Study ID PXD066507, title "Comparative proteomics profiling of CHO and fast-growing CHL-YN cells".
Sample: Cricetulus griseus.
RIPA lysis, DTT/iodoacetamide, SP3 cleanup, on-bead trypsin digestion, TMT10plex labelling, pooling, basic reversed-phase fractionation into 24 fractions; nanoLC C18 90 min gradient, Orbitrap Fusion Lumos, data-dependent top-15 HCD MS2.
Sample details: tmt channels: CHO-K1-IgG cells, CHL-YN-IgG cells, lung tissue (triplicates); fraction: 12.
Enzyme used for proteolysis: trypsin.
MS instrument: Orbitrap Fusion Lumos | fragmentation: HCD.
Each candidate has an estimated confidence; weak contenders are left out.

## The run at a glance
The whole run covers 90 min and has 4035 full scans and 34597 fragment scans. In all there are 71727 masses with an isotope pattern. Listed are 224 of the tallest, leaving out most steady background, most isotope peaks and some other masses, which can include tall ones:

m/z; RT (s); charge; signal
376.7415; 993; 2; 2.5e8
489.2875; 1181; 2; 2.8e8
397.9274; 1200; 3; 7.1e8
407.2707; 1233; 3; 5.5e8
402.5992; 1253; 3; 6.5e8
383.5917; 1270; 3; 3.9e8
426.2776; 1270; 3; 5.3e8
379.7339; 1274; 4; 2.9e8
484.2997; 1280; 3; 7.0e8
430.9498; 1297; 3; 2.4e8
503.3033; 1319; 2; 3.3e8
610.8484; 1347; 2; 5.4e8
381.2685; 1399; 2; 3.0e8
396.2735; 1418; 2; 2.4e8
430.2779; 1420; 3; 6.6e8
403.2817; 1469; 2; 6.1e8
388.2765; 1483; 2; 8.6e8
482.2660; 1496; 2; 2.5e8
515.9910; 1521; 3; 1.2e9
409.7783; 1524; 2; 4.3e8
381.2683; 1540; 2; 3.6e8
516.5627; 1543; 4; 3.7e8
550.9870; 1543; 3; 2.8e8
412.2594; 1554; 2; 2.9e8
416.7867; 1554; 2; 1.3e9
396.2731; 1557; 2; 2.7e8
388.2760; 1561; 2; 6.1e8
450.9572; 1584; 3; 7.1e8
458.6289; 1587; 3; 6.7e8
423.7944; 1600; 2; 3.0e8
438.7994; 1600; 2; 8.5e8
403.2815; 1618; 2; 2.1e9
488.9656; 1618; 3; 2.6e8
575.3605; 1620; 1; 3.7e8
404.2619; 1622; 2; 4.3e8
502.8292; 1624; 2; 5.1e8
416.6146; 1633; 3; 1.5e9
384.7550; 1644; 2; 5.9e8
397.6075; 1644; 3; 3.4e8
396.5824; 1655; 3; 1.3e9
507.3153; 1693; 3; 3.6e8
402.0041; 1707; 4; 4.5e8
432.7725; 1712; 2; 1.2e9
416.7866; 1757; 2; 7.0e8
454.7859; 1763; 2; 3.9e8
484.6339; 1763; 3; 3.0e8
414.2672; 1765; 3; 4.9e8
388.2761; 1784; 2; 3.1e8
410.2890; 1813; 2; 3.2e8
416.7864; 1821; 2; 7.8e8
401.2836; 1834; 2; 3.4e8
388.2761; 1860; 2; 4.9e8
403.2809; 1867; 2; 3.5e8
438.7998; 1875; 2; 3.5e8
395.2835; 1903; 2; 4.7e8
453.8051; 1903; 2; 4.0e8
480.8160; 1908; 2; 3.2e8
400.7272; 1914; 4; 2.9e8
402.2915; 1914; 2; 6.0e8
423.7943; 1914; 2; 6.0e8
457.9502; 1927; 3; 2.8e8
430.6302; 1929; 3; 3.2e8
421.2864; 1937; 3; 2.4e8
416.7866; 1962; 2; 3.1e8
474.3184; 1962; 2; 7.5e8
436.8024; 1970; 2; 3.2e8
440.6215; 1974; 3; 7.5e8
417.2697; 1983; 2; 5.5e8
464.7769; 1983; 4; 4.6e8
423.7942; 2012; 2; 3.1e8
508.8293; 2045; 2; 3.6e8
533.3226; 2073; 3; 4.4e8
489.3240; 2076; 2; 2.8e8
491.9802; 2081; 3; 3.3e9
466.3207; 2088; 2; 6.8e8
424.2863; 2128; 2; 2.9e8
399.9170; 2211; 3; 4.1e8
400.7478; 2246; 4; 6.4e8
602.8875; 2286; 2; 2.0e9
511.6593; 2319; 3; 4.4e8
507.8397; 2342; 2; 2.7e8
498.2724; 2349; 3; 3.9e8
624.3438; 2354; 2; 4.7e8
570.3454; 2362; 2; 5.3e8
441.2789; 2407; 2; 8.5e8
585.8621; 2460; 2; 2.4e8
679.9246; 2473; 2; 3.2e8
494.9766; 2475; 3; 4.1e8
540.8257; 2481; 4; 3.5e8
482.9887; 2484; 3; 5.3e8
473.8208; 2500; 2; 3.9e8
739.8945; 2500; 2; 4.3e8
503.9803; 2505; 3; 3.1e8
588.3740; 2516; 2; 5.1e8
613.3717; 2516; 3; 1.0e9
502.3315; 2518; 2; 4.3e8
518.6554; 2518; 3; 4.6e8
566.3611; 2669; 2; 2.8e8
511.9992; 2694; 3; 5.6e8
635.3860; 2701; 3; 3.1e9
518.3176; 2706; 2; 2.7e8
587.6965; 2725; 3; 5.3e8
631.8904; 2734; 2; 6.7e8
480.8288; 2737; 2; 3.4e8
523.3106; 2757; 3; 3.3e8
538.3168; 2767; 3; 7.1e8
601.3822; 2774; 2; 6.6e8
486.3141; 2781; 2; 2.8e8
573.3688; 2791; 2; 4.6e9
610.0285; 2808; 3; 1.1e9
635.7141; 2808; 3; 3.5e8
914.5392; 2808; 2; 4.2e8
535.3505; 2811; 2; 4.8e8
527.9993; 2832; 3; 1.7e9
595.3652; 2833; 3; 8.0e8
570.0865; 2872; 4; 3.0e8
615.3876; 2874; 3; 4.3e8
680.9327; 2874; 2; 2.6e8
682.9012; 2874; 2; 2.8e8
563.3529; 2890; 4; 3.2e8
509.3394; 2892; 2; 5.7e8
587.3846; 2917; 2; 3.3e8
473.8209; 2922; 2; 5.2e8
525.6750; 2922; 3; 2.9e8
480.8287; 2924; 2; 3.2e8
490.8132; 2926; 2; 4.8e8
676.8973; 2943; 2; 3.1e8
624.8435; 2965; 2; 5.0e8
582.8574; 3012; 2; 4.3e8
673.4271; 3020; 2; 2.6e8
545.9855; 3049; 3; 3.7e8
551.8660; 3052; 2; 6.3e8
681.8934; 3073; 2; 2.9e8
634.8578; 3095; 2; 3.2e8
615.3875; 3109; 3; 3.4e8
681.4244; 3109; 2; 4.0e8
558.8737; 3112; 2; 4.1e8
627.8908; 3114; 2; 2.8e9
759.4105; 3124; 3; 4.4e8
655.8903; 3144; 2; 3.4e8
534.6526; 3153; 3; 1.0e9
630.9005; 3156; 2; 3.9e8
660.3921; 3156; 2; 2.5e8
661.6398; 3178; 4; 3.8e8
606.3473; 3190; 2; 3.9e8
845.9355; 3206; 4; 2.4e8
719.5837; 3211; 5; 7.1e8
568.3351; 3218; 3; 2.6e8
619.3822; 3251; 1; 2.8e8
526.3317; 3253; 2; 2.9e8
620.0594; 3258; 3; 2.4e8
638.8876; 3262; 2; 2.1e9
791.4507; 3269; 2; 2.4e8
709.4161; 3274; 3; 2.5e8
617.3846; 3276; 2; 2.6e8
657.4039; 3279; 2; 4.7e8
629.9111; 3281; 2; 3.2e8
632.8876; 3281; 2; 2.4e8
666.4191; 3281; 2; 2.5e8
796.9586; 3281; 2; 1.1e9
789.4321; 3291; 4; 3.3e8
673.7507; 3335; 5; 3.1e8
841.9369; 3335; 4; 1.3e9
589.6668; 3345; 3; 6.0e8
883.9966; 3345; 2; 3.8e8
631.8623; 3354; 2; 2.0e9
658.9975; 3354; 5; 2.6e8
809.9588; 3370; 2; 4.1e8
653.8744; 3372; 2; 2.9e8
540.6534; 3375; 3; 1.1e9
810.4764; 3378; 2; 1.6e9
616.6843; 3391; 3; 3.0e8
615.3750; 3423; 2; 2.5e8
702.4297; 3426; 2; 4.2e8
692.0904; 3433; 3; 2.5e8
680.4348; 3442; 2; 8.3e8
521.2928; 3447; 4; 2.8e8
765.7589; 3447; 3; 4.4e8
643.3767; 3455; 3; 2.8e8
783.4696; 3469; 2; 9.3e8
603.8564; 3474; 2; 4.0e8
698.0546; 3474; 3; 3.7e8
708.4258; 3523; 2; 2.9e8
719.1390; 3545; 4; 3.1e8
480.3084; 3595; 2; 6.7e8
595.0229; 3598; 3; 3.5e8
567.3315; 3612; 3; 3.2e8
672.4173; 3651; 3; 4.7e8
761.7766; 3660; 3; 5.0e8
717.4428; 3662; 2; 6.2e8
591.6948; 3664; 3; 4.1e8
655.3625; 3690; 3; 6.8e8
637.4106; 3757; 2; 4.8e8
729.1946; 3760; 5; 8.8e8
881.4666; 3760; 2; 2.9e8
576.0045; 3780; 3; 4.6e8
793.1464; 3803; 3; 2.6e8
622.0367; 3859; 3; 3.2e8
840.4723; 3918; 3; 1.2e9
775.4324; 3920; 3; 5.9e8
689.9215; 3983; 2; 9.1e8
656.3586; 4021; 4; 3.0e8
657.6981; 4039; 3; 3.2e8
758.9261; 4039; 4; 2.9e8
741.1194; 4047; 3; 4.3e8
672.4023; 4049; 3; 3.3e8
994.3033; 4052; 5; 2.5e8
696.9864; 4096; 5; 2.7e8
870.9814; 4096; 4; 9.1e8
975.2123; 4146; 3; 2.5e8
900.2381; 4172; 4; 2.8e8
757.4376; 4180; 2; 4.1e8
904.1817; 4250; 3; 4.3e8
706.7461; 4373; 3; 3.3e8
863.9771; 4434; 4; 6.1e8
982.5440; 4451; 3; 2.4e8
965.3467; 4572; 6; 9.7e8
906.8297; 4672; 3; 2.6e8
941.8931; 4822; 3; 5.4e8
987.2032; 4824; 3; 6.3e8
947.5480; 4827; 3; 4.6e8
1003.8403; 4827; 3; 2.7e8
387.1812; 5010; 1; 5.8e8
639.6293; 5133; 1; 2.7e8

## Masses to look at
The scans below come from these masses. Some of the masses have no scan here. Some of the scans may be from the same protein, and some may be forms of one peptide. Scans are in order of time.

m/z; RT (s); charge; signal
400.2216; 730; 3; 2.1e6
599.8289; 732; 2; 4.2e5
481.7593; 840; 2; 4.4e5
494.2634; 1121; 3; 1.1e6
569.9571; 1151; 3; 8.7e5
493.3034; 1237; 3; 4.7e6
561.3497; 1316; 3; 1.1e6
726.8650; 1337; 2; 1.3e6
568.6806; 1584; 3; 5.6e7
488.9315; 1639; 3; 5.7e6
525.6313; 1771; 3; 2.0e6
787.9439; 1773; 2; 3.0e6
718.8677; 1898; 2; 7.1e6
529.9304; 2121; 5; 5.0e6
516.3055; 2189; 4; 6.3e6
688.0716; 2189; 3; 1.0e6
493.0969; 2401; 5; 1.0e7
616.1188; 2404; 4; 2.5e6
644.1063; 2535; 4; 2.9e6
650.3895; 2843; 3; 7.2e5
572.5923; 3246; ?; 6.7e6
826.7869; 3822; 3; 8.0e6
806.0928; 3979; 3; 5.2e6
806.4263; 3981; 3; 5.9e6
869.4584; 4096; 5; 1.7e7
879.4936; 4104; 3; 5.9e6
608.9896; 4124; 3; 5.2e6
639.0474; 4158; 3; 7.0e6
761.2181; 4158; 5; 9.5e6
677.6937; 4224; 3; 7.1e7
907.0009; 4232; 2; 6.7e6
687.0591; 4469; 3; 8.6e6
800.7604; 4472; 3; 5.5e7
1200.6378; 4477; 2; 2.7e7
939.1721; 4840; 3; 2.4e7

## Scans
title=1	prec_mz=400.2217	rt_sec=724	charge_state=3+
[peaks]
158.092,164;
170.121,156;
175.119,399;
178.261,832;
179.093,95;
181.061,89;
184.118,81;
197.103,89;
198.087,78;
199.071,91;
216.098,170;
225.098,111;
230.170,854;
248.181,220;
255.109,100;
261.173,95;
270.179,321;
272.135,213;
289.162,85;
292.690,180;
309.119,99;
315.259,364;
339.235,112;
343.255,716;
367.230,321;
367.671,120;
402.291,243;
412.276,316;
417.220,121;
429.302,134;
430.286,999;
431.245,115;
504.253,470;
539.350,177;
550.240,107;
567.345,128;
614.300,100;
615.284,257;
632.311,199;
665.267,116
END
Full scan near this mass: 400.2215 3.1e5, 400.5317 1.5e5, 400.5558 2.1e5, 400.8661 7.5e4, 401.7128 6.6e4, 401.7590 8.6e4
Rank 1: [TMT6plex]-ISHQSQNR, very strong, 99%
From: 14 kDa phosphohistidine phosphatase (Phpt1, G3IHB0)
Fragment annotation:
ion	m/z
b2	430.286
intact tag	230.170
b1	343.255
y4	504.253
y1	175.119
a1	315.259
b2-H2O	412.276
y5-NH3	615.284
a2	402.291
y2-NH3	272.135
y5	632.311
a3	539.350
int QS	216.098
y1-NH3	158.092
b3	567.345
y3	417.220
int SH	225.098
y5-H2O	614.300
int SH-CO	197.103
y2	289.162
int QS-H2O	198.087

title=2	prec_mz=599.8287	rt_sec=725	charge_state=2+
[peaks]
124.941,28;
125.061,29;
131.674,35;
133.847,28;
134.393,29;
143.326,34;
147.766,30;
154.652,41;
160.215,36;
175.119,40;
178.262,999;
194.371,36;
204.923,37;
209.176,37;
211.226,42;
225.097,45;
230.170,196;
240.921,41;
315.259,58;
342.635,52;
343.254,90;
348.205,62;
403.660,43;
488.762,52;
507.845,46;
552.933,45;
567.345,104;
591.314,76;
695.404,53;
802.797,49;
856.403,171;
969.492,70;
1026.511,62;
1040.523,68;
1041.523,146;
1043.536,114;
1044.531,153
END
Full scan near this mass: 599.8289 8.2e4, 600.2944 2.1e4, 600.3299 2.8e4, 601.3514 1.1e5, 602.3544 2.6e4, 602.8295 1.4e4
The same neutral mass as scan 1, in a different charge state and at about the same time. Recurring here: scan 1's b1, b3 and y1.
Rank 1: [TMT6plex]-ISHQSQNR, strong, 85%; or anything else, very weak, 15%
From: 14 kDa phosphohistidine phosphatase (Phpt1, G3IHB0)
Fragment annotation:
ion	m/z
intact tag	230.170
y7	856.403
b3	567.345
b1	343.254
p-NH3++	591.314
b4++	348.205
a1	315.259
b4	695.404
y1	175.119

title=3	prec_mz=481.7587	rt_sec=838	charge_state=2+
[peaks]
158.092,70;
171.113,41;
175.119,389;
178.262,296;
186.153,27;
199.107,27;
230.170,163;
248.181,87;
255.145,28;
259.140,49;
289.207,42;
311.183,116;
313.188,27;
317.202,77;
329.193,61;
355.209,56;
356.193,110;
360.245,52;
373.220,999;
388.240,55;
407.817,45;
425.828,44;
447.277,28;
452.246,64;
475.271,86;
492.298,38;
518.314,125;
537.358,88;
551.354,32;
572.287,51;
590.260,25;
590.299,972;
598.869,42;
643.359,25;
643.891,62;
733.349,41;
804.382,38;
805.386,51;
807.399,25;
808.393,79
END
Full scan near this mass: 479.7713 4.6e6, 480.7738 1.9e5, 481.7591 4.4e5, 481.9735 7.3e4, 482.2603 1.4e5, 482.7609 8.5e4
Rank 1: [TMT6plex]-SASDPTR, moderate, 65%; or anything else, very weak, 35%
From: Telomerase associated protein 1 (Tep1, A0A8C2M9S0), if the peptide is right
Fragment annotation:
ion	m/z
y3	373.220
b4	590.299
y1	175.119
intact tag	230.170
y3-NH3	356.193
b3	475.271
b1	317.202
y1-NH3	158.092
y3-H2O	355.209
b2	388.240
a2	360.245
b4-H2O	572.287
y2-NH3	259.140
a1	289.207
int PT-CO	171.113
a3	447.277
int PT	199.107

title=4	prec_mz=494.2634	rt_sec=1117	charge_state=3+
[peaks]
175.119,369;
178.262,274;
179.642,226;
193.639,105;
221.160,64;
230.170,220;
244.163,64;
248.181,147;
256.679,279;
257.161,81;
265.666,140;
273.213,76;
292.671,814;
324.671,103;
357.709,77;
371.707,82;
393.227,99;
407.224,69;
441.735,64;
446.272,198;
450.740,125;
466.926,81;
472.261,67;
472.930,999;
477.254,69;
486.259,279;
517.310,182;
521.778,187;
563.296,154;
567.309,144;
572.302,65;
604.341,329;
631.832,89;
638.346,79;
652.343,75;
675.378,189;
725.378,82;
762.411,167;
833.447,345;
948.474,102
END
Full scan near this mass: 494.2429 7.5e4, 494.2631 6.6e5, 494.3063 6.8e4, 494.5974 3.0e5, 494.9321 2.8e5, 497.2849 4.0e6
Rank 1: [TMT6plex]-RM[Oxidation]DASASAATVR, very strong, 99%
From: Aflatoxin B1 aldehyde reductase member 2 isoform X2 (LOC100751755, A0A8C2M8R7)
Fragment annotation:
ion	m/z
p-CH4SO+++	472.930
y1	175.119
y9	833.447
y6	604.341
intact tag	230.170
y4	446.272
y7	675.378
y5	517.310
y8	762.411
b1++	193.639
b3++	324.671
y10	948.474
y2-NH3	257.161

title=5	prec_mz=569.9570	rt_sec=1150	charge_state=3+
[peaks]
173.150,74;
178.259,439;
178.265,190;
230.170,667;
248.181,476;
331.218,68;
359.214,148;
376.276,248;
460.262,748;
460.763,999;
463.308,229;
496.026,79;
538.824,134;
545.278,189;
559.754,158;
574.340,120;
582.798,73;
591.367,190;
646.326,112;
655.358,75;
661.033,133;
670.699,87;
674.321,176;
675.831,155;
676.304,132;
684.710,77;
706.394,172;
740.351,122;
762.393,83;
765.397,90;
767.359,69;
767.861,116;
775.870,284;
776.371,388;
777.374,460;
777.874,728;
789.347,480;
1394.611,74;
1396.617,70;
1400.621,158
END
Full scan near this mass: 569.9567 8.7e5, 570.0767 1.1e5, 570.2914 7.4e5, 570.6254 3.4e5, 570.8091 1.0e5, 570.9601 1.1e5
Rank 1: [TMT6plex]-EGEEDGRDQSK[TMT6plex], very strong, 99%
From: Metastasis-associated protein MTA1 (H671_5g13727, A0A061I3P8)
Fragment annotation:
ion	m/z
y6++	460.262
intact tag	230.170
b5	789.347
y1	376.276
y2	463.308
y3	591.367
b3	545.278
b4	674.321
y4	706.394
b1	359.214
y3-NH3	574.340
a4	646.326
a1	331.218

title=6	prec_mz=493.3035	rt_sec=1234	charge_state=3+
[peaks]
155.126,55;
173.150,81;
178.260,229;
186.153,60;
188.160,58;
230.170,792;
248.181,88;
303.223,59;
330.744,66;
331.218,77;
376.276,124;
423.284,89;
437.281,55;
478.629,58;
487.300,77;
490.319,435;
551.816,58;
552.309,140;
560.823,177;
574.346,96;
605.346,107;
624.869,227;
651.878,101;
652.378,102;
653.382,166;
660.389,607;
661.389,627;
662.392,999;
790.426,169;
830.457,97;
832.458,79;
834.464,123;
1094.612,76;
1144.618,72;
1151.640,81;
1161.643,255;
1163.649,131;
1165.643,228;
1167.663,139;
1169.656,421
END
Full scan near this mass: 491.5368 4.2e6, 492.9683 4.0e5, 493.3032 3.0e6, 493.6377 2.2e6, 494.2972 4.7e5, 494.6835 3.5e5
Rank 1: [TMT6plex]-TK[TMT6plex]GQDNK[TMT6plex], very strong, 99%
From: YTH domain-containing family protein (Ythdf1, A0A8C2QJ66)
Fragment annotation:
ion	m/z
intact tag	230.170
y2	490.319
y5	790.426
y1	376.276
y3	605.346
y6++	574.346
b1	331.218
p-H2O+++	487.300
a1	303.223
b6++	551.816
b4++	437.281

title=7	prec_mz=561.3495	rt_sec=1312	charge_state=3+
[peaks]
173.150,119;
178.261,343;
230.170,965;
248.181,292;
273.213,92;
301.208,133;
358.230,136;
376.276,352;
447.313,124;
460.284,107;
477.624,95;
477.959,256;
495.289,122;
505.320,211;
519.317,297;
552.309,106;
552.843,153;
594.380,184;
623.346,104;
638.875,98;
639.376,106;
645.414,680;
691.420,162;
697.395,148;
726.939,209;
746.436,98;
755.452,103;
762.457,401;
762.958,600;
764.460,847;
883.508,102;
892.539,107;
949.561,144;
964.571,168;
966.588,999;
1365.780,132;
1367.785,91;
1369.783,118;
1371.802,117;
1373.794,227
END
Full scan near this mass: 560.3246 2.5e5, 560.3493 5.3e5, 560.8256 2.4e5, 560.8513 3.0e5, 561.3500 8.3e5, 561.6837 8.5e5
Rank 1: [TMT6plex]-AGHGAGK[TMT6plex]PTAK[TMT6plex], very strong, 99%
From: Prolyl endopeptidase (Prep, A0A9J7FDP9)
Fragment annotation:
ion	m/z
intact tag	230.170
y4	645.414
y1	376.276
b7++	519.317
y8++	594.380
y10++	691.420
b2	358.230
b1	301.208
y2	447.313
b3	495.289
b4	552.309
b5	623.346
a1	273.213

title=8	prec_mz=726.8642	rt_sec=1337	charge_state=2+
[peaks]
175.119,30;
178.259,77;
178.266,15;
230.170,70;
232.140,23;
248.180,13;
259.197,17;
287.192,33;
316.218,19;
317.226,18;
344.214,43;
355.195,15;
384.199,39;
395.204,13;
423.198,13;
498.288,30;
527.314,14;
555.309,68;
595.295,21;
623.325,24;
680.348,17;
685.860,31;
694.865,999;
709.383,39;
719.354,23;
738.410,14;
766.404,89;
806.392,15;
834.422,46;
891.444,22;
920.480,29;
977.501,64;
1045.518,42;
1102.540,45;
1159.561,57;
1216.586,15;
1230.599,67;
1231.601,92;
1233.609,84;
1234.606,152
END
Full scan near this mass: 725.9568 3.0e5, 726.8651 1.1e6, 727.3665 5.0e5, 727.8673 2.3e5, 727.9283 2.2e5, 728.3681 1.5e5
Rank 1: [TMT6plex]-GGPGGPGGPGGPM[Oxidation]GR, very strong, 99%
From: RNA-binding protein EWS (Ewsr1, A0A8C2LTC7)
Fragment annotation:
ion	m/z
p-CH4SO++	694.865
b8	766.404
intact tag	230.170
b5	555.309
b11	977.501
y10-CH4SO	834.422
y14-CH4SO	1102.540
b2	344.214
y13-CH4SO	1045.518
b7	709.383
b1	287.192
y1	175.119
b4	498.288
b10	920.480
y7-CH4SO	623.325
y2	232.140
y11-CH4SO	891.444
a2	316.218
a1	259.197
y8-CH4SO	680.348
a5	527.314
a8	738.410

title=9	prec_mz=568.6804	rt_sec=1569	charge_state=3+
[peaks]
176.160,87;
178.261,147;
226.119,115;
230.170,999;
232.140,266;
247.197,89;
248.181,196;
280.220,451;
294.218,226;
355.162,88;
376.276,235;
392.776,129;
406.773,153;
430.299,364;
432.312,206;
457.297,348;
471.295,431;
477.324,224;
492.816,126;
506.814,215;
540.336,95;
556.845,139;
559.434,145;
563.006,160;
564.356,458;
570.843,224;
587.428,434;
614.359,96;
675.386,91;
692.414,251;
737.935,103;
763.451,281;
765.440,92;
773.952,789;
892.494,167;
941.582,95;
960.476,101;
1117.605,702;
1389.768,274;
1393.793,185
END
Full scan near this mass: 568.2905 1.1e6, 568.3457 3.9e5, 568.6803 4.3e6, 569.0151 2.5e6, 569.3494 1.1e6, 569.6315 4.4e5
Rank 1: [TMT6plex]-K[TMT6plex]PQEAQSTK[TMT6plex], very strong, 99%
From: Complement C3 (C3, A0A8C2LJN1)
Fragment annotation:
ion	m/z
intact tag	230.170
y8	1117.605
y3	564.356
b1	587.428
b4++	471.295
y5	763.451
y4	692.414
y1	376.276
b1++	294.218
b6++	570.843
y2	477.324
b5++	506.814
y6	892.494
p-NH3+++	563.006
b3++	406.773
a1	559.434
int PQ	226.119
b7++	614.359
b4	941.582
y4-NH3	675.386
int PQE	355.162

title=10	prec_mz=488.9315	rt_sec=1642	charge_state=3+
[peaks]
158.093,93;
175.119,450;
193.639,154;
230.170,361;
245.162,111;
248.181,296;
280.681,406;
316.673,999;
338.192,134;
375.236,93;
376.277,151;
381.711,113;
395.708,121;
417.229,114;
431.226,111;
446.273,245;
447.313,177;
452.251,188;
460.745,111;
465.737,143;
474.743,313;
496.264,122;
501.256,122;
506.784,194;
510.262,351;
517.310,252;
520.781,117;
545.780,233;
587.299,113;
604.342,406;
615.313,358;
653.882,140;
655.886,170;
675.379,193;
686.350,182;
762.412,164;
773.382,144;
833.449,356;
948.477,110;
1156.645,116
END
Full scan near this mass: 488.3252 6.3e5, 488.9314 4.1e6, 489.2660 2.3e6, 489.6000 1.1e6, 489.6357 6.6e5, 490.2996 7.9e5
Against scan 4, the neutral mass is about 16.00 Da lighter. Recurring here: scan 4's b1++, y1, y4, y6, y7, y8 and y9. Moved by the same mass, divided by the ion's charge: that scan's b3++ to 316.673.
Rank 1: [TMT6plex]-RMDASASAATVR, very strong, 99%
From: Aflatoxin B1 aldehyde reductase member 2 isoform X2 (LOC100751755, A0A8C2M8R7)
Fragment annotation:
ion	m/z
b3++	316.673
y1	175.119
y6	604.342
intact tag	230.170
b3-NH3	615.313
y9	833.449
b8++	510.262
b7++	474.743
b2	517.310
y4	446.273
b9++	545.780
y7	675.379
b4-NH3	686.350
y8	762.412
b1++	193.639
b5-NH3	773.382
b7-H2O++	465.737
y7++	338.192
b8-H2O++	501.256
b5++	395.708
y9++	417.229
y8++	381.711
b10-H2O++	587.299
b6++	431.226
b7	948.477
y3	375.236
y1-NH3	158.093

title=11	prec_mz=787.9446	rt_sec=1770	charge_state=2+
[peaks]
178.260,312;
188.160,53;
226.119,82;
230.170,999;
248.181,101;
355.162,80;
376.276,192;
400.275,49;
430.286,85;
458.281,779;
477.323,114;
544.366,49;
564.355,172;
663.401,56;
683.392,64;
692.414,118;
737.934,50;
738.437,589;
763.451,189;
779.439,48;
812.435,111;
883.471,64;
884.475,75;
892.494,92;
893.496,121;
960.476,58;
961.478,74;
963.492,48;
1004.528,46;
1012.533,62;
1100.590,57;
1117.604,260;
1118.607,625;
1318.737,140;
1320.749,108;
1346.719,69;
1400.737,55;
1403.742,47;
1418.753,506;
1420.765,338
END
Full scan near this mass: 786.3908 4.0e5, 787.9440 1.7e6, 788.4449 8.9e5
Compared with scan 9, this peptide measures about 129.14 Da lighter. Shared peaks include scan 9's y1, y2, y3, y4, y5, y6 and y8. Shifted by that mass: scan 9's b1 to 458.281, b4 to 812.435.
Rank 1: [TMT6plex]-K[Succinyl]PQEAQSTK[TMT6plex], strong, 90%
From: Complement C3 (C3, A0A8C2LJN1)
Fragment annotation:
ion	m/z
intact tag	230.170
b1	458.281
y8	1117.604
y1	376.276
y5	763.451
y3	564.355
y4	692.414
y2	477.323
b4	812.435
y6	892.494
a1	430.286
int PQE	355.162
b5	883.471
b3	683.392

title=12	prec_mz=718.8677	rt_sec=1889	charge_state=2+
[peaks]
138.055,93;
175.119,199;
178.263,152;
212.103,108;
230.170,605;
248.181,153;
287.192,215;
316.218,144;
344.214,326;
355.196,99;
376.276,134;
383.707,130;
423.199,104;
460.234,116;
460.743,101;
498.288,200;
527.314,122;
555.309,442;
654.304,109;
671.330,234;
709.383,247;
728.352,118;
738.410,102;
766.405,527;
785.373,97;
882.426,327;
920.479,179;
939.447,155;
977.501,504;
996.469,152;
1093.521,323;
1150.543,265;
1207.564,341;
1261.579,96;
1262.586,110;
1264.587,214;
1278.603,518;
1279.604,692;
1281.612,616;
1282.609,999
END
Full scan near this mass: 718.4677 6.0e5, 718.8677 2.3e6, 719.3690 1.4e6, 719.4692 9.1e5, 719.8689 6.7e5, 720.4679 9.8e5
Against scan 8, the neutral mass is about 15.99 Da lighter. Recurring here: that scan's b2, b4, b5, b7, b8, b10, b11 and y1.
Rank 1: [TMT6plex]-GGPGGPGGPGGPMGR, very strong, 99%
From: RNA-binding protein EWS (Ewsr1, A0A8C2LTC7)
Fragment annotation:
ion	m/z
intact tag	230.170
b8	766.405
b11	977.501
b5	555.309
y10	882.426
b2	344.214
y13	1093.521
y14	1150.543
b7	709.383
y7	671.330
b1	287.192
b4	498.288
y1	175.119
b10	920.479
y11	939.447
y12	996.469
a2	316.218
a5	527.314
y8	728.352
y4	460.234
y7-NH3	654.304
int GPG	212.103
int PGGPGG	423.199
a8	738.410
y9	785.373

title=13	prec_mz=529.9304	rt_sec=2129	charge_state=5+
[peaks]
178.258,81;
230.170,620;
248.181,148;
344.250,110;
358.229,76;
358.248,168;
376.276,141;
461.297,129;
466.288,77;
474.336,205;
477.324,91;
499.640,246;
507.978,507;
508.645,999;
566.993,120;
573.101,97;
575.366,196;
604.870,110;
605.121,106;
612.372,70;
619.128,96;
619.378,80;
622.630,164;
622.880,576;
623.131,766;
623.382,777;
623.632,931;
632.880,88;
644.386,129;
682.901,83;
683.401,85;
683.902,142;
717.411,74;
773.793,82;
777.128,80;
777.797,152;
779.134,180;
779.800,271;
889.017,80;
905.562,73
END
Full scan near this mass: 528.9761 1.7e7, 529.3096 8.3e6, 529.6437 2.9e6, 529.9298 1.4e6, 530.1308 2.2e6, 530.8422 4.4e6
Rank 1: [TMT6plex]-QK[TMT6plex]PPK[TMT6plex]DDSDK[TMT6plex]LTK[TMT6plex], very strong, 99%
From: Trans-Golgi network integral membrane protein 2 (Tgoln2, A0A9J7GGY1)
Fragment annotation:
ion	m/z
intact tag	230.170
b7+++	499.640
y4++	474.336
y6++	575.366
b2++	358.248
y1	376.276
b6+++	461.297
y11+++	644.386
b9+++	566.993
y2	477.324
y7++	632.880
b1	358.229

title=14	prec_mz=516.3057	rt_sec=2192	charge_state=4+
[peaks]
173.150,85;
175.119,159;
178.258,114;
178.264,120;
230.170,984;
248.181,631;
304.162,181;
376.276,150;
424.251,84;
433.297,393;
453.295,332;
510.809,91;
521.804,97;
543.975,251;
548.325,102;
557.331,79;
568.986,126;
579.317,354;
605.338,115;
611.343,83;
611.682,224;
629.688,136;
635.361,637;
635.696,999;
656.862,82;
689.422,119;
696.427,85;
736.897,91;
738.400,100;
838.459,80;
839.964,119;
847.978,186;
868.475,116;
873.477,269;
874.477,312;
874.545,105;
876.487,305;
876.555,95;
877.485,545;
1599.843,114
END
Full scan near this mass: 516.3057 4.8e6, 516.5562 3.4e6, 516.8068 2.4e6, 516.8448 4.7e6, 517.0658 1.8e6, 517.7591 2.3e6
Rank 1: [TMT6plex]-YK[TMT6plex]YEDK[TMT6plex]DGK[TMT6plex], very strong, 99%
From: Aflatoxin B1 aldehyde reductase member 2 isoform X2 (LOC100751755, A0A8C2M8R7)
Fragment annotation:
ion	m/z
intact tag	230.170
y2	433.297
b5++	579.317
y4++	453.295
b7+++	543.975
y1	376.276
y3	548.325
b4++	521.804
y5++	510.809
y7++	656.862
y8+++	557.331

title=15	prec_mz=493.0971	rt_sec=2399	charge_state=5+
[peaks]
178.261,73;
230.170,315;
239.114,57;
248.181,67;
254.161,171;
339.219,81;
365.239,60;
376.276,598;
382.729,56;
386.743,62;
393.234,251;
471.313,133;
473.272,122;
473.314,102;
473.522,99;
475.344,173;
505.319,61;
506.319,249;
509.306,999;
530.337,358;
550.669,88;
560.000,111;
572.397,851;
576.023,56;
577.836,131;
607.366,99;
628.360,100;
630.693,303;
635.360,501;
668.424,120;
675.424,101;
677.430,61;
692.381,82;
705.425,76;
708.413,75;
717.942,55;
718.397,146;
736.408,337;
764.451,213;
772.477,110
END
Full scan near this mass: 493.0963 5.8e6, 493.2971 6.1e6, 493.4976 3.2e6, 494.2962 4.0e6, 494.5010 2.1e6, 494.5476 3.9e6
Rank 1: [TMT6plex]-YLETHPRPPK[TMT6plex]PDPVK[TMT6plex], very strong, 99%
From: Metastasis-associated protein MTA1 (H671_5g13727, A0A061I3P8)
Fragment annotation:
ion	m/z
y3	572.397
y1	376.276
b3	635.360
y10+++	530.337
b4	736.408
intact tag	230.170
b12+++	630.693
b1	393.234
b2	506.319
int PPK[TMT6plex]PD	764.451
y2	475.344
int PR	254.161
b4-H2O	718.397
y8++	668.424
b10+++	560.000
a3	607.366
a4	708.413
a1	365.239
int TH	239.114
y11+++	576.023

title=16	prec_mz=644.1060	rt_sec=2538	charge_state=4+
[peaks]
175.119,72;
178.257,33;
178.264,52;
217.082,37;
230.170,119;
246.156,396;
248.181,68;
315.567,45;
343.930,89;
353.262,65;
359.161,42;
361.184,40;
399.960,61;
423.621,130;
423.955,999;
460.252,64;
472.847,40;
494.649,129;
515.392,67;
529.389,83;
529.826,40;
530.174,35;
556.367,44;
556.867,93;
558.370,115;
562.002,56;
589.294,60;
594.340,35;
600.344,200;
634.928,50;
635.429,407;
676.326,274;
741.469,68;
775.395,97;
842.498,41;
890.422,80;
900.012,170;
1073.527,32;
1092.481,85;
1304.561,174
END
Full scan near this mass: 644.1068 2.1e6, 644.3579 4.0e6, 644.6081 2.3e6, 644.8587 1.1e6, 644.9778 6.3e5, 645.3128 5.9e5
Rank 1: [TMT6plex]-K[TMT6plex]K[TMT6plex]IPDPDSDDVSEVDAR, very strong, 99%
From: SWI/SNF related, matrix associated, actin dependent regulator of chromatin, subfamily a, member 4 (Smarca4, A0A8C2QJL0)
Fragment annotation:
ion	m/z
b5+++	423.955
b5++	635.429
y2	246.156
y6	676.326
b10+++	600.344
y12	1304.561
b10++	900.012
b7+++	494.649
intact tag	230.170
y7	775.395
y10	1092.481
b3++	529.389
y8	890.422
y1	175.119
b7++	741.469
b3+++	353.262
y4	460.252
y5	589.294
b9+++	562.002
b2+++	315.567
b9++	842.498
b2++	472.847
y3	361.184
int SE	217.082
int PDSDD	530.174

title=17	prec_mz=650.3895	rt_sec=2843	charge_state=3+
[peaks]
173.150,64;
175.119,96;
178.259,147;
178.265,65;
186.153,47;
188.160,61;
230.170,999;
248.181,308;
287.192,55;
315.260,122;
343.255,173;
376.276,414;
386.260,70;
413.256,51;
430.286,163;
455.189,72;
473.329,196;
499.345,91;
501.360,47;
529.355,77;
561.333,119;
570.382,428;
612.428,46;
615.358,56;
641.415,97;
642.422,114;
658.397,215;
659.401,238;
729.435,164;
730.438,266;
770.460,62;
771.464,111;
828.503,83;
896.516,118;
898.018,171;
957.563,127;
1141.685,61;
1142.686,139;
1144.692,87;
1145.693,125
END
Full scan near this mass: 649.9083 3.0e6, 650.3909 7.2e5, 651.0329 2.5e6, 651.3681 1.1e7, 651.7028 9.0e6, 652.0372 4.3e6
Rank 1: [TMT6plex]-GVLLTDGSEK[TMT6plex]DK[TMT6plex], strong, 90%
From: SWI/SNF related, matrix associated, actin dependent regulator of chromatin, subfamily a, member 4 (Smarca4, A0A8C2QJL0)
Fragment annotation:
ion	m/z
intact tag	230.170
y1	376.276
y6++	561.333
b3	499.345
b6	828.503
b2	386.260
b1	287.192
b4	612.428
Looks chimeric with: [TMT6plex]-LSVEAPPK[TMT6plex], 2+, precursor 649.91. Ions: b2 430.286, y2 473.329, b3 529.355, y3 570.382, y4 641.415, b4 658.397, b5 729.435, y5 770.460

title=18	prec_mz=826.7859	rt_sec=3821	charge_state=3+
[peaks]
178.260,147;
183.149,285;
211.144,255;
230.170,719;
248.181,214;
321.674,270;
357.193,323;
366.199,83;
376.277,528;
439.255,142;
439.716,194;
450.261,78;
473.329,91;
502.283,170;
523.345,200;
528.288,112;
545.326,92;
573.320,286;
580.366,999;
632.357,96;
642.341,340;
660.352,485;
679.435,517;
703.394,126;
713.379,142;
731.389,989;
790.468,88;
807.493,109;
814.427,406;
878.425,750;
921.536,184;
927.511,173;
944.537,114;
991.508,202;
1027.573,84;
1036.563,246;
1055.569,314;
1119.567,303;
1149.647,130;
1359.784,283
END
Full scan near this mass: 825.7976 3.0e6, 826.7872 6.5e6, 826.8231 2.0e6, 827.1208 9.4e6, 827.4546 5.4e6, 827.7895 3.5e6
Rank 1: [TMT6plex]-AGGSASAM[Oxidation]LQPLLDNQVGFK[TMT6plex], very strong, 99%
From: Proteasome subunit beta (Psmb1, A0A8C2LRC0)
Fragment annotation:
ion	m/z
y3	580.366
b7	731.389
b8	878.425
intact tag	230.170
y1	376.277
y4	679.435
b6	660.352
b8-CH4SO	814.427
b6-H2O	642.341
b10-CH4SO	1055.569
b10	1119.567
b5	573.320
int PL-CO	183.149
y10	1359.784
int PL	211.144
y7	1036.563
b9	991.508
y2	523.345
y6	921.536
b9-CH4SO	927.511
b4	502.283
int PLLD	439.255
b7-H2O	713.379
y8	1149.647
a7	703.394
y5	807.493
a6	632.357
a5	545.326
y5-NH3	790.468

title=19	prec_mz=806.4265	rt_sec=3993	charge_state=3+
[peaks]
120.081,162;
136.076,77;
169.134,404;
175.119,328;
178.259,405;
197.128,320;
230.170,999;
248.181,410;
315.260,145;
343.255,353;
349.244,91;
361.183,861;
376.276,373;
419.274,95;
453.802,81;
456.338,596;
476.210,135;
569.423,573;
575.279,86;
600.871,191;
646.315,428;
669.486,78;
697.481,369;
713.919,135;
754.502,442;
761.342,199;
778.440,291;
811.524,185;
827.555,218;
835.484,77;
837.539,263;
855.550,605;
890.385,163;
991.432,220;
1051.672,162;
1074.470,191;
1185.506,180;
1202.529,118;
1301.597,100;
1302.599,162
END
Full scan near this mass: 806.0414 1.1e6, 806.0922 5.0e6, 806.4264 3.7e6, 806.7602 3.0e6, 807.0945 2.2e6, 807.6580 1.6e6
Rank 1: [TMT6plex]-ILLQGTPVVQM[Oxidation]TEDAVDGER via the M+1 peak, very strong, 99%
From: Complement C3 (C3, A0A8C2LJN1)
Fragment annotation:
ion	m/z
intact tag	230.170
y3	361.183
b6	855.550
b2	456.338
b3	569.423
b5	754.502
y6	646.315
int PV-CO	169.134
b4	697.481
b1	343.255
y1	175.119
int PV	197.128
b6-H2O	837.539
y9	991.432
a6	827.555
y7	761.342
y10-CH4SO	1074.470
y8	890.385
b8	1051.672
y12-CH4SO M+1	1302.599
a1	315.260
y4	476.210
y11-CH4SO	1202.529
y12-CH4SO	1301.597
y5	575.279
a4	669.486

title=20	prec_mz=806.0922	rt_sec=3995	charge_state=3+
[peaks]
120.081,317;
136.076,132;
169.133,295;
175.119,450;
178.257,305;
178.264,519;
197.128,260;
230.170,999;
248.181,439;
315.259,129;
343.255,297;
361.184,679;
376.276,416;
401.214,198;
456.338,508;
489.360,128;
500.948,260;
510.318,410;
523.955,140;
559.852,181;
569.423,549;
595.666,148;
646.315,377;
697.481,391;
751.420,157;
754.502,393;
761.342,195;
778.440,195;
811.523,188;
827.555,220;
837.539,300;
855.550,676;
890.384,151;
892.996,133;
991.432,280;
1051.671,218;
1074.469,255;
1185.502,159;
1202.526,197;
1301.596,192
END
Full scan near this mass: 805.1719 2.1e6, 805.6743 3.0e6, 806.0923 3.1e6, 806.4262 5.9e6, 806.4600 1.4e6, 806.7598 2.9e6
Rank 1: [TMT6plex]-ILLQGTPVVQM[Oxidation]TEDAVDGER, very strong, 99%
From: Complement C3 (C3, A0A8C2LJN1)
Fragment annotation:
ion	m/z
intact tag	230.170
y3	361.184
b6	855.550
b3	569.423
b2	456.338
y1	175.119
b5	754.502
b4	697.481
y6	646.315
b6-H2O	837.539
b1	343.255
int PV-CO	169.133
y9	991.432
int PV	197.128
y10-CH4SO	1074.469
a6	827.555
b8	1051.671
y11-CH4SO	1202.526
y7	761.342
y12-CH4SO	1301.596
y8	890.384
a1	315.259

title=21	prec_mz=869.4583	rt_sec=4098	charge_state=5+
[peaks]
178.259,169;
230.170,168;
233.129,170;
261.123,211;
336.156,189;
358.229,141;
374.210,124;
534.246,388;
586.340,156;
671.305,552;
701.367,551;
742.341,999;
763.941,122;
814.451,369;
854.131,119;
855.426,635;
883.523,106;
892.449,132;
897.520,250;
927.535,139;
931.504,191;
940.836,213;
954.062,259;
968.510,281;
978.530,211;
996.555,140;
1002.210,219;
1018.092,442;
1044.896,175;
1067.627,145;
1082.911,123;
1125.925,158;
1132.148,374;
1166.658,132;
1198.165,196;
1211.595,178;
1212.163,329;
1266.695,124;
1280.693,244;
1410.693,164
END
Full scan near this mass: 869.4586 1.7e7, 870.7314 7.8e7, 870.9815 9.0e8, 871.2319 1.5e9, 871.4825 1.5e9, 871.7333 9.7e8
Rank 1: [TMT6plex]-QIDDILSVASVRPAVLQVEC[Carbamidomethyl]HPYLAQNELIAHC[Carbamidomethyl]QAR, very strong, 99%
From: Aldo-keto reductase family 1 member A1 (AKR1A1, O70473)
Fragment annotation:
ion	m/z
y6	742.341
y7	855.426
y5	671.305
b4	701.367
b17++	1018.092
y4	534.246
b19++	1132.148
b5	814.451
b20++	1212.163
y8	968.510
b16++	954.062
b15++	897.520
b21++	1280.693
b25+++	1002.210
b23+++	940.836
int PY	261.123
b24+++	978.530
y5++	336.156
y10	1211.595
b26+++	1044.896
int PY-CO	233.129
intact tag	230.170
y12	1410.693
b28+++	1125.925
b3	586.340
b18++	1067.627
b1	358.229
b7-H2O	996.555
b6	927.535
y15++	892.449
b9-H2O	1166.658
int PYL	374.210
b27+++	1082.911
b12++	763.941
b21+++	854.131

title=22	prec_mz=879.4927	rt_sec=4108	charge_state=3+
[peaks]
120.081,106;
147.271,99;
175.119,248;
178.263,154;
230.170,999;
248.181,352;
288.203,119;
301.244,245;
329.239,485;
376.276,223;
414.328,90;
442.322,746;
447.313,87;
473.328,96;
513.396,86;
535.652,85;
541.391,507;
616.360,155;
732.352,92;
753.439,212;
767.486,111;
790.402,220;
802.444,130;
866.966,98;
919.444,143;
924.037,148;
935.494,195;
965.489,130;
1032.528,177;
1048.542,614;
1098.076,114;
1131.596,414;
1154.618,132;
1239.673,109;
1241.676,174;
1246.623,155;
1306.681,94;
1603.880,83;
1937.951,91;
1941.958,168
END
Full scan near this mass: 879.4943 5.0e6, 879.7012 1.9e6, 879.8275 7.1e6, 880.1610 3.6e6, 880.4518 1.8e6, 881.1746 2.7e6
Rank 1: [TMT6plex]-VLVPEHEK[TMT6plex]DVLEWVAC[Carbamidomethyl]VR, very strong, 99%
From: Prolyl endopeptidase (Prep, A0A9J7FDP9)
Fragment annotation:
ion	m/z
intact tag	230.170
b2	442.322
y15++	1048.542
b3	541.391
b1	329.239
y9	1131.596
y1	175.119
a1	301.244
y6	790.402
b9++	753.439
y13++	935.494
y8	1032.528
y10	1246.623
b12++	924.037
y7	919.444
y17++	1154.618
int PEHEK[TMT6plex]D	965.489
y11++	802.444
y16++	1098.076
b5	767.486
y12++	866.966
a2	414.328
a3	513.396
y11	1603.880

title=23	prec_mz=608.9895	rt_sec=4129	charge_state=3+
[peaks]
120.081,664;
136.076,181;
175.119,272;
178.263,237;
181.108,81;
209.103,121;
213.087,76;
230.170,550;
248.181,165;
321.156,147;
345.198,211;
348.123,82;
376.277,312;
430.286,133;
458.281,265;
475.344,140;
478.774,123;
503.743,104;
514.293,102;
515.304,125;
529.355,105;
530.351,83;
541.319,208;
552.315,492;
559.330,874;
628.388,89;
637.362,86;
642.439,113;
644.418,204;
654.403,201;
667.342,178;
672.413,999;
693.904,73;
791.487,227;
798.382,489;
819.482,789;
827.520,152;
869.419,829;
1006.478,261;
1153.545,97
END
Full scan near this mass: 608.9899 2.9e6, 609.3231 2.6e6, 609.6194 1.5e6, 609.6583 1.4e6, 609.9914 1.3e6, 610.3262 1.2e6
Rank 1: [TMT6plex]-DITLFHAMDTLYR, very strong, 99%
From: a variant or close relative of Metastasis-associated protein MTA1 (H671_5g13727, A0A061I3P8)
Fragment annotation:
ion	m/z
b4	672.413
b3	559.330
y7	869.419
b5	819.482
imm(F)	120.081
intact tag	230.170
y4	552.315
y6	798.382
y1	175.119
b2	458.281
y8	1006.478
a5	791.487
b1	345.198
b3-H2O	541.319
a4	644.418
b4-H2O	654.403
imm(Y)	136.076
y5	667.342
y2-NH3	321.156
a2	430.286
b6++	478.774
int HA	209.103
y8++	503.743
b7++	514.293
y9	1153.545
int MDT	348.123
int HA-CO	181.108

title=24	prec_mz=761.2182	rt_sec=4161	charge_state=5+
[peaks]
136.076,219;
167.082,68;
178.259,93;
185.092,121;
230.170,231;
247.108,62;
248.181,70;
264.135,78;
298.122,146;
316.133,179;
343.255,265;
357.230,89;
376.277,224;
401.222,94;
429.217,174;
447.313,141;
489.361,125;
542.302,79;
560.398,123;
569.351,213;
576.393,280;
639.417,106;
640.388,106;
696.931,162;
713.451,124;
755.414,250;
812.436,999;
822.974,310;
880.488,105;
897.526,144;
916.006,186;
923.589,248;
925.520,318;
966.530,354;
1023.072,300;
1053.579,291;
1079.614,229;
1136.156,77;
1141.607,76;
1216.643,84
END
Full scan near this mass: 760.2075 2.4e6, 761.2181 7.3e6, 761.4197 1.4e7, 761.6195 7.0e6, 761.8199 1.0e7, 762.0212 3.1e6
Rank 1: [TMT6plex]-LPEADGIQYPSMLLLTADHDDRVVPLHSLK[TMT6plex], very strong, 99%
From: Prolyl endopeptidase (Prep, A0A9J7FDP9)
Fragment annotation:
ion	m/z
b6	812.436
y15++	966.530
b7	925.520
y12++	822.974
y16++	1023.072
b8	1053.579
y3	576.393
b1	343.255
b5	755.414
y6	923.589
intact tag	230.170
y17++	1079.614
y1	376.277
imm(Y)	136.076
b3	569.351
y14++	916.006
int PSM	316.133
int PSML	429.217
y10++	696.931
int PSM-H2O	298.122
a7	897.526
y2	489.361
y4	713.451
int PS	185.092
b4	640.388
y9++	639.417
y13++	880.488
y4++	357.230
b9	1216.643
int PSMLL	542.302
y18++	1136.156
int PS-H2O	167.082

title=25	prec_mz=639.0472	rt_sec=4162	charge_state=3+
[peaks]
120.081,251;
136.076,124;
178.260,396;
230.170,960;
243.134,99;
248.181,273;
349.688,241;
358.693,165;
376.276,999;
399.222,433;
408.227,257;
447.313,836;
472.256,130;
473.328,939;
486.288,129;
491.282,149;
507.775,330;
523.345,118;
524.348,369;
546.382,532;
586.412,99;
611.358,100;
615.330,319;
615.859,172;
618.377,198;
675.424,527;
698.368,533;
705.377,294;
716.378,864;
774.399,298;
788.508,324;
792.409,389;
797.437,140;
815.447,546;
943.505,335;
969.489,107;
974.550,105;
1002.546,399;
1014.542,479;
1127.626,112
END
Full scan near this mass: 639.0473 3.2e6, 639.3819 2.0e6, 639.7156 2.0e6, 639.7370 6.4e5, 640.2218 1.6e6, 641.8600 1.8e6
Rank 1: [TMT6plex]-QGAETVQALLEVAK[TMT6plex], very strong, 99%
From: nucleoside diphosphate phosphatase (Entpd5, A0A9J7G2G6)
Fragment annotation:
ion	m/z
y1	376.276
intact tag	230.170
b5	716.378
y2	447.313
b6	815.447
b5-H2O	698.368
y3	546.382
y4	675.424
b8	1014.542
b7	943.505
y5	788.508
b4	615.330
b6-H2O	797.437
b3	486.288
b9	1127.626
int LE	243.134

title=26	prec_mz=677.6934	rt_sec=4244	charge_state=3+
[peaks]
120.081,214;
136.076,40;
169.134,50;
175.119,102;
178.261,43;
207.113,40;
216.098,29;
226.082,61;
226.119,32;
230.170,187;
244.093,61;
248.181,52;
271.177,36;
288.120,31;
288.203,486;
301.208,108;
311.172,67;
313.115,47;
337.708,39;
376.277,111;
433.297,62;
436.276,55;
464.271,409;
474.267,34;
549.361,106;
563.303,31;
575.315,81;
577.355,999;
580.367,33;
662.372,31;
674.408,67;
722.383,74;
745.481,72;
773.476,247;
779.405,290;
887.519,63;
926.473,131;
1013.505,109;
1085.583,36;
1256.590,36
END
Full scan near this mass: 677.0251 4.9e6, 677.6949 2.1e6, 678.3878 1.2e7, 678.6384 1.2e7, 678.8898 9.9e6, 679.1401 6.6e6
Rank 1: no confident match
Some peaks fit a peptide that may have been co-isolated: [TMT6plex]-AYLPVNESFGFTADLR, 3+, precursor 677.03. Ions: y1 175.119, y2 288.203, b2 464.271, y4 474.267, y5 575.315, b3 577.355, b4 674.408, y6 722.383, b5 773.476, y7 779.405, b6 887.519, y8 926.473, y9 1013.505, y11 1256.590

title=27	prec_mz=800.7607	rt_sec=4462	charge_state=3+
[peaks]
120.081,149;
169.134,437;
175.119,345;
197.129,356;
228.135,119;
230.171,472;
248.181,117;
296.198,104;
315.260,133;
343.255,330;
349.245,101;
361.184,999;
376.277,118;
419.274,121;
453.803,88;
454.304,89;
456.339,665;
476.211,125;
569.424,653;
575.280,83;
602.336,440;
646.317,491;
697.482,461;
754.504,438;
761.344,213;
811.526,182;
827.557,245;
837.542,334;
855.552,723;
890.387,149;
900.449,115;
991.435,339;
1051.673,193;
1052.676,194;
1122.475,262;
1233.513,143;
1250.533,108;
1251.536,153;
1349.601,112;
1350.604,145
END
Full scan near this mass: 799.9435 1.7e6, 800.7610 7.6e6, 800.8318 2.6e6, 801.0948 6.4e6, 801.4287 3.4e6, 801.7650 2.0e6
Relative to scan 20, the neutral mass is about 15.99 Da lighter. Shared peaks include that scan's b6, b8, y1, y3, y6, y7, y8 and y9.
Rank 1: [TMT6plex]-ILLQGTPVVQMTEDAVDGER, very strong, 99%
From: Complement C3 (C3, A0A8C2LJN1)
Fragment annotation:
ion	m/z
y3	361.184
b6	855.552
b2	456.339
b3	569.424
y6	646.317
intact tag	230.171
b4	697.482
b5	754.504
int PV-CO	169.134
int PV	197.129
y1	175.119
y9	991.435
b6-H2O	837.542
b1	343.255
y10	1122.475
a6	827.557
y7	761.344
b8 M+1	1052.676
b8	1051.673
y11 M+1	1251.536
y8	890.387
y12 M+1	1350.604
y11-NH3	1233.513
a1	315.260
y4	476.211
int VQ	228.135
y12	1349.601
y11	1250.533
int PVV	296.198
y5	575.280

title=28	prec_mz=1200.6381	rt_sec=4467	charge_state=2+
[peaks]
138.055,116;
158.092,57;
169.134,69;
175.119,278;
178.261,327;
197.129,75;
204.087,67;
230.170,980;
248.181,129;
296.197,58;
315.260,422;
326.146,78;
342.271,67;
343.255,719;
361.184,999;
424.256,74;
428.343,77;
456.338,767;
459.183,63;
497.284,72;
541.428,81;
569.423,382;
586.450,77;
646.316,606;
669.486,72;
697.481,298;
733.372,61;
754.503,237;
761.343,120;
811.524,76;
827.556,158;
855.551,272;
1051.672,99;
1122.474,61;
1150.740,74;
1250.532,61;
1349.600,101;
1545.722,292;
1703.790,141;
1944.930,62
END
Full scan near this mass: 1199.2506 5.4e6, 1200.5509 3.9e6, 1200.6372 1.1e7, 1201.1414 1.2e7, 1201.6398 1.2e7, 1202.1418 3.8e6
Same neutral mass as scan 27, at another charge and at about the same time. Shared peaks include scan 27's b8, y1, y3, y6, y7, y10, y11 and y12.
Rank 1: [TMT6plex]-ILLQGTPVVQMTEDAVDGER, very strong, 99%
From: Complement C3 (C3, A0A8C2LJN1)
Fragment annotation:
ion	m/z
y3	361.184
intact tag	230.170
b2	456.338
b1	343.255
y6	646.316
a1	315.260
b3	569.423
b4	697.481
y14	1545.722
y1	175.119
b6	855.551
b5	754.503
a6	827.556
y16	1703.790
y7	761.343
y12	1349.600
b8	1051.672
a3	541.428
a2	428.343
int PV	197.129
b9	1150.740
int PVVQ	424.256
a4	669.486
int PV-CO	169.134
y4-NH3	459.183
y18	1944.930
y11	1250.532
y10	1122.474
int PVV	296.197
y1-NH3	158.092

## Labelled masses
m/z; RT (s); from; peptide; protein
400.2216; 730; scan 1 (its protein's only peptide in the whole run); [TMT6plex]-ISHQSQNR; Phpt1 (rests on one peptide)
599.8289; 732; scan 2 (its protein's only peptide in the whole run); [TMT6plex]-ISHQSQNR; Phpt1 (rests on one peptide)
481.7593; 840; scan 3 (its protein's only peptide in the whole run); [TMT6plex]-SASDPTR (uncertain); Tep1, if the peptide is right (rests on one peptide)
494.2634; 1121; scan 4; [TMT6plex]-RM[Oxidation]DASASAATVR; Aflatoxin B1 aldehyde reductase member 2 isoform X2 (A0A8C2M8R7)
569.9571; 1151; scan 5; [TMT6plex]-EGEEDGRDQSK[TMT6plex]; Metastasis-associated protein MTA1 (A0A061I3P8)
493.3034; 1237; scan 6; [TMT6plex]-TK[TMT6plex]GQDNK[TMT6plex]; Ythdf1
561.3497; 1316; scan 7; [TMT6plex]-AGHGAGK[TMT6plex]PTAK[TMT6plex]; Prep
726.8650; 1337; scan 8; [TMT6plex]-GGPGGPGGPGGPM[Oxidation]GR; Ewsr1
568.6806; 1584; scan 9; [TMT6plex]-K[TMT6plex]PQEAQSTK[TMT6plex]; Complement C3 (A0A8C2LJN1)
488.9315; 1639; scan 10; [TMT6plex]-RMDASASAATVR; Aflatoxin B1 aldehyde reductase member 2 isoform X2 (A0A8C2M8R7)
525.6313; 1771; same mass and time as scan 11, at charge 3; [TMT6plex]-K[Succinyl]PQEAQSTK[TMT6plex]; Complement C3 (A0A8C2LJN1)
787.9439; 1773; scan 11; [TMT6plex]-K[Succinyl]PQEAQSTK[TMT6plex]; Complement C3 (A0A8C2LJN1)
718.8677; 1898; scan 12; [TMT6plex]-GGPGGPGGPGGPMGR; Ewsr1
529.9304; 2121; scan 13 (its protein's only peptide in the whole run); [TMT6plex]-QK[TMT6plex]PPK[TMT6plex]DDSDK[TMT6plex]LTK[TMT6plex]; Tgoln2 (rests on one peptide)
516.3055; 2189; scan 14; [TMT6plex]-YK[TMT6plex]YEDK[TMT6plex]DGK[TMT6plex]; Aflatoxin B1 aldehyde reductase member 2 isoform X2 (A0A8C2M8R7)
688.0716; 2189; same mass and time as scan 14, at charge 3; [TMT6plex]-YK[TMT6plex]YEDK[TMT6plex]DGK[TMT6plex]; Aflatoxin B1 aldehyde reductase member 2 isoform X2 (A0A8C2M8R7)
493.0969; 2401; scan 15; [TMT6plex]-YLETHPRPPK[TMT6plex]PDPVK[TMT6plex]; Metastasis-associated protein MTA1 (A0A061I3P8)
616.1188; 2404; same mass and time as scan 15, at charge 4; [TMT6plex]-YLETHPRPPK[TMT6plex]PDPVK[TMT6plex]; Metastasis-associated protein MTA1 (A0A061I3P8)
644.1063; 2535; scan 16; [TMT6plex]-K[TMT6plex]K[TMT6plex]IPDPDSDDVSEVDAR; Smarca4
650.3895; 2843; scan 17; [TMT6plex]-GVLLTDGSEK[TMT6plex]DK[TMT6plex]; Smarca4
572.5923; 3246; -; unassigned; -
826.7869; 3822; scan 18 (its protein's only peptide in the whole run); [TMT6plex]-AGGSASAM[Oxidation]LQPLLDNQVGFK[TMT6plex]; Psmb1 (rests on one peptide)
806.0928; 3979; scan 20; [TMT6plex]-ILLQGTPVVQM[Oxidation]TEDAVDGER; Complement C3 (A0A8C2LJN1)
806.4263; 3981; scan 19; [TMT6plex]-ILLQGTPVVQM[Oxidation]TEDAVDGER via the M+1 peak; Complement C3 (A0A8C2LJN1)
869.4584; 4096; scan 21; [TMT6plex]-QIDDILSVASVRPAVLQVEC[Carbamidomethyl]HPYLAQNELIAHC[Carbamidomethyl]QAR; AKR1A1
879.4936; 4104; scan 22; [TMT6plex]-VLVPEHEK[TMT6plex]DVLEWVAC[Carbamidomethyl]VR; Prep
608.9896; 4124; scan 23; [TMT6plex]-DITLFHAMDTLYR; a variant or close relative of Metastasis-associated protein MTA1 (A0A061I3P8)
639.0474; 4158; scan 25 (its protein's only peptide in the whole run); [TMT6plex]-QGAETVQALLEVAK[TMT6plex]; Entpd5 (rests on one peptide)
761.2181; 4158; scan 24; [TMT6plex]-LPEADGIQYPSMLLLTADHDDRVVPLHSLK[TMT6plex]; Prep
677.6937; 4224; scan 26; unassigned; -
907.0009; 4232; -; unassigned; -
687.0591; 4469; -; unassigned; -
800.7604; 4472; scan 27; [TMT6plex]-ILLQGTPVVQMTEDAVDGER; Complement C3 (A0A8C2LJN1)
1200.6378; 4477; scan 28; [TMT6plex]-ILLQGTPVVQMTEDAVDGER; Complement C3 (A0A8C2LJN1)
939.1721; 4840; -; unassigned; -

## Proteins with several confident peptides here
- Scans 4, 10 and 14: 2 peptides of Aflatoxin B1 aldehyde reductase member 2 isoform X2 (LOC100751755, A0A8C2M8R7). These scans cover residues 58-69 and 245-253 of its 367 residues.
- Scans 5, 15 and 23: 3 peptides of Metastasis-associated protein MTA1 (H671_5g13727, A0A061I3P8) or of its close relatives.
- Scans 7, 22 and 24: 3 peptides of Prolyl endopeptidase (Prep, A0A9J7FDP9). These scans cover residues 328-345, 651-680 and 707-717 of its 739 residues.
- Scans 9, 11, 19, 20, 27 and 28: 2 peptides of Complement C3 (C3, A0A8C2LJN1). These scans cover residues 981-1000 and 1379-1387 of its 1666 residues.
- Scans 16 and 17: 2 peptides of SWI/SNF related, matrix associated, actin dependent regulator of chromatin, subfamily a, member 4 (Smarca4, A0A8C2QJL0). These scans cover residues 688-704 and 1015-1026 of its 1666 residues.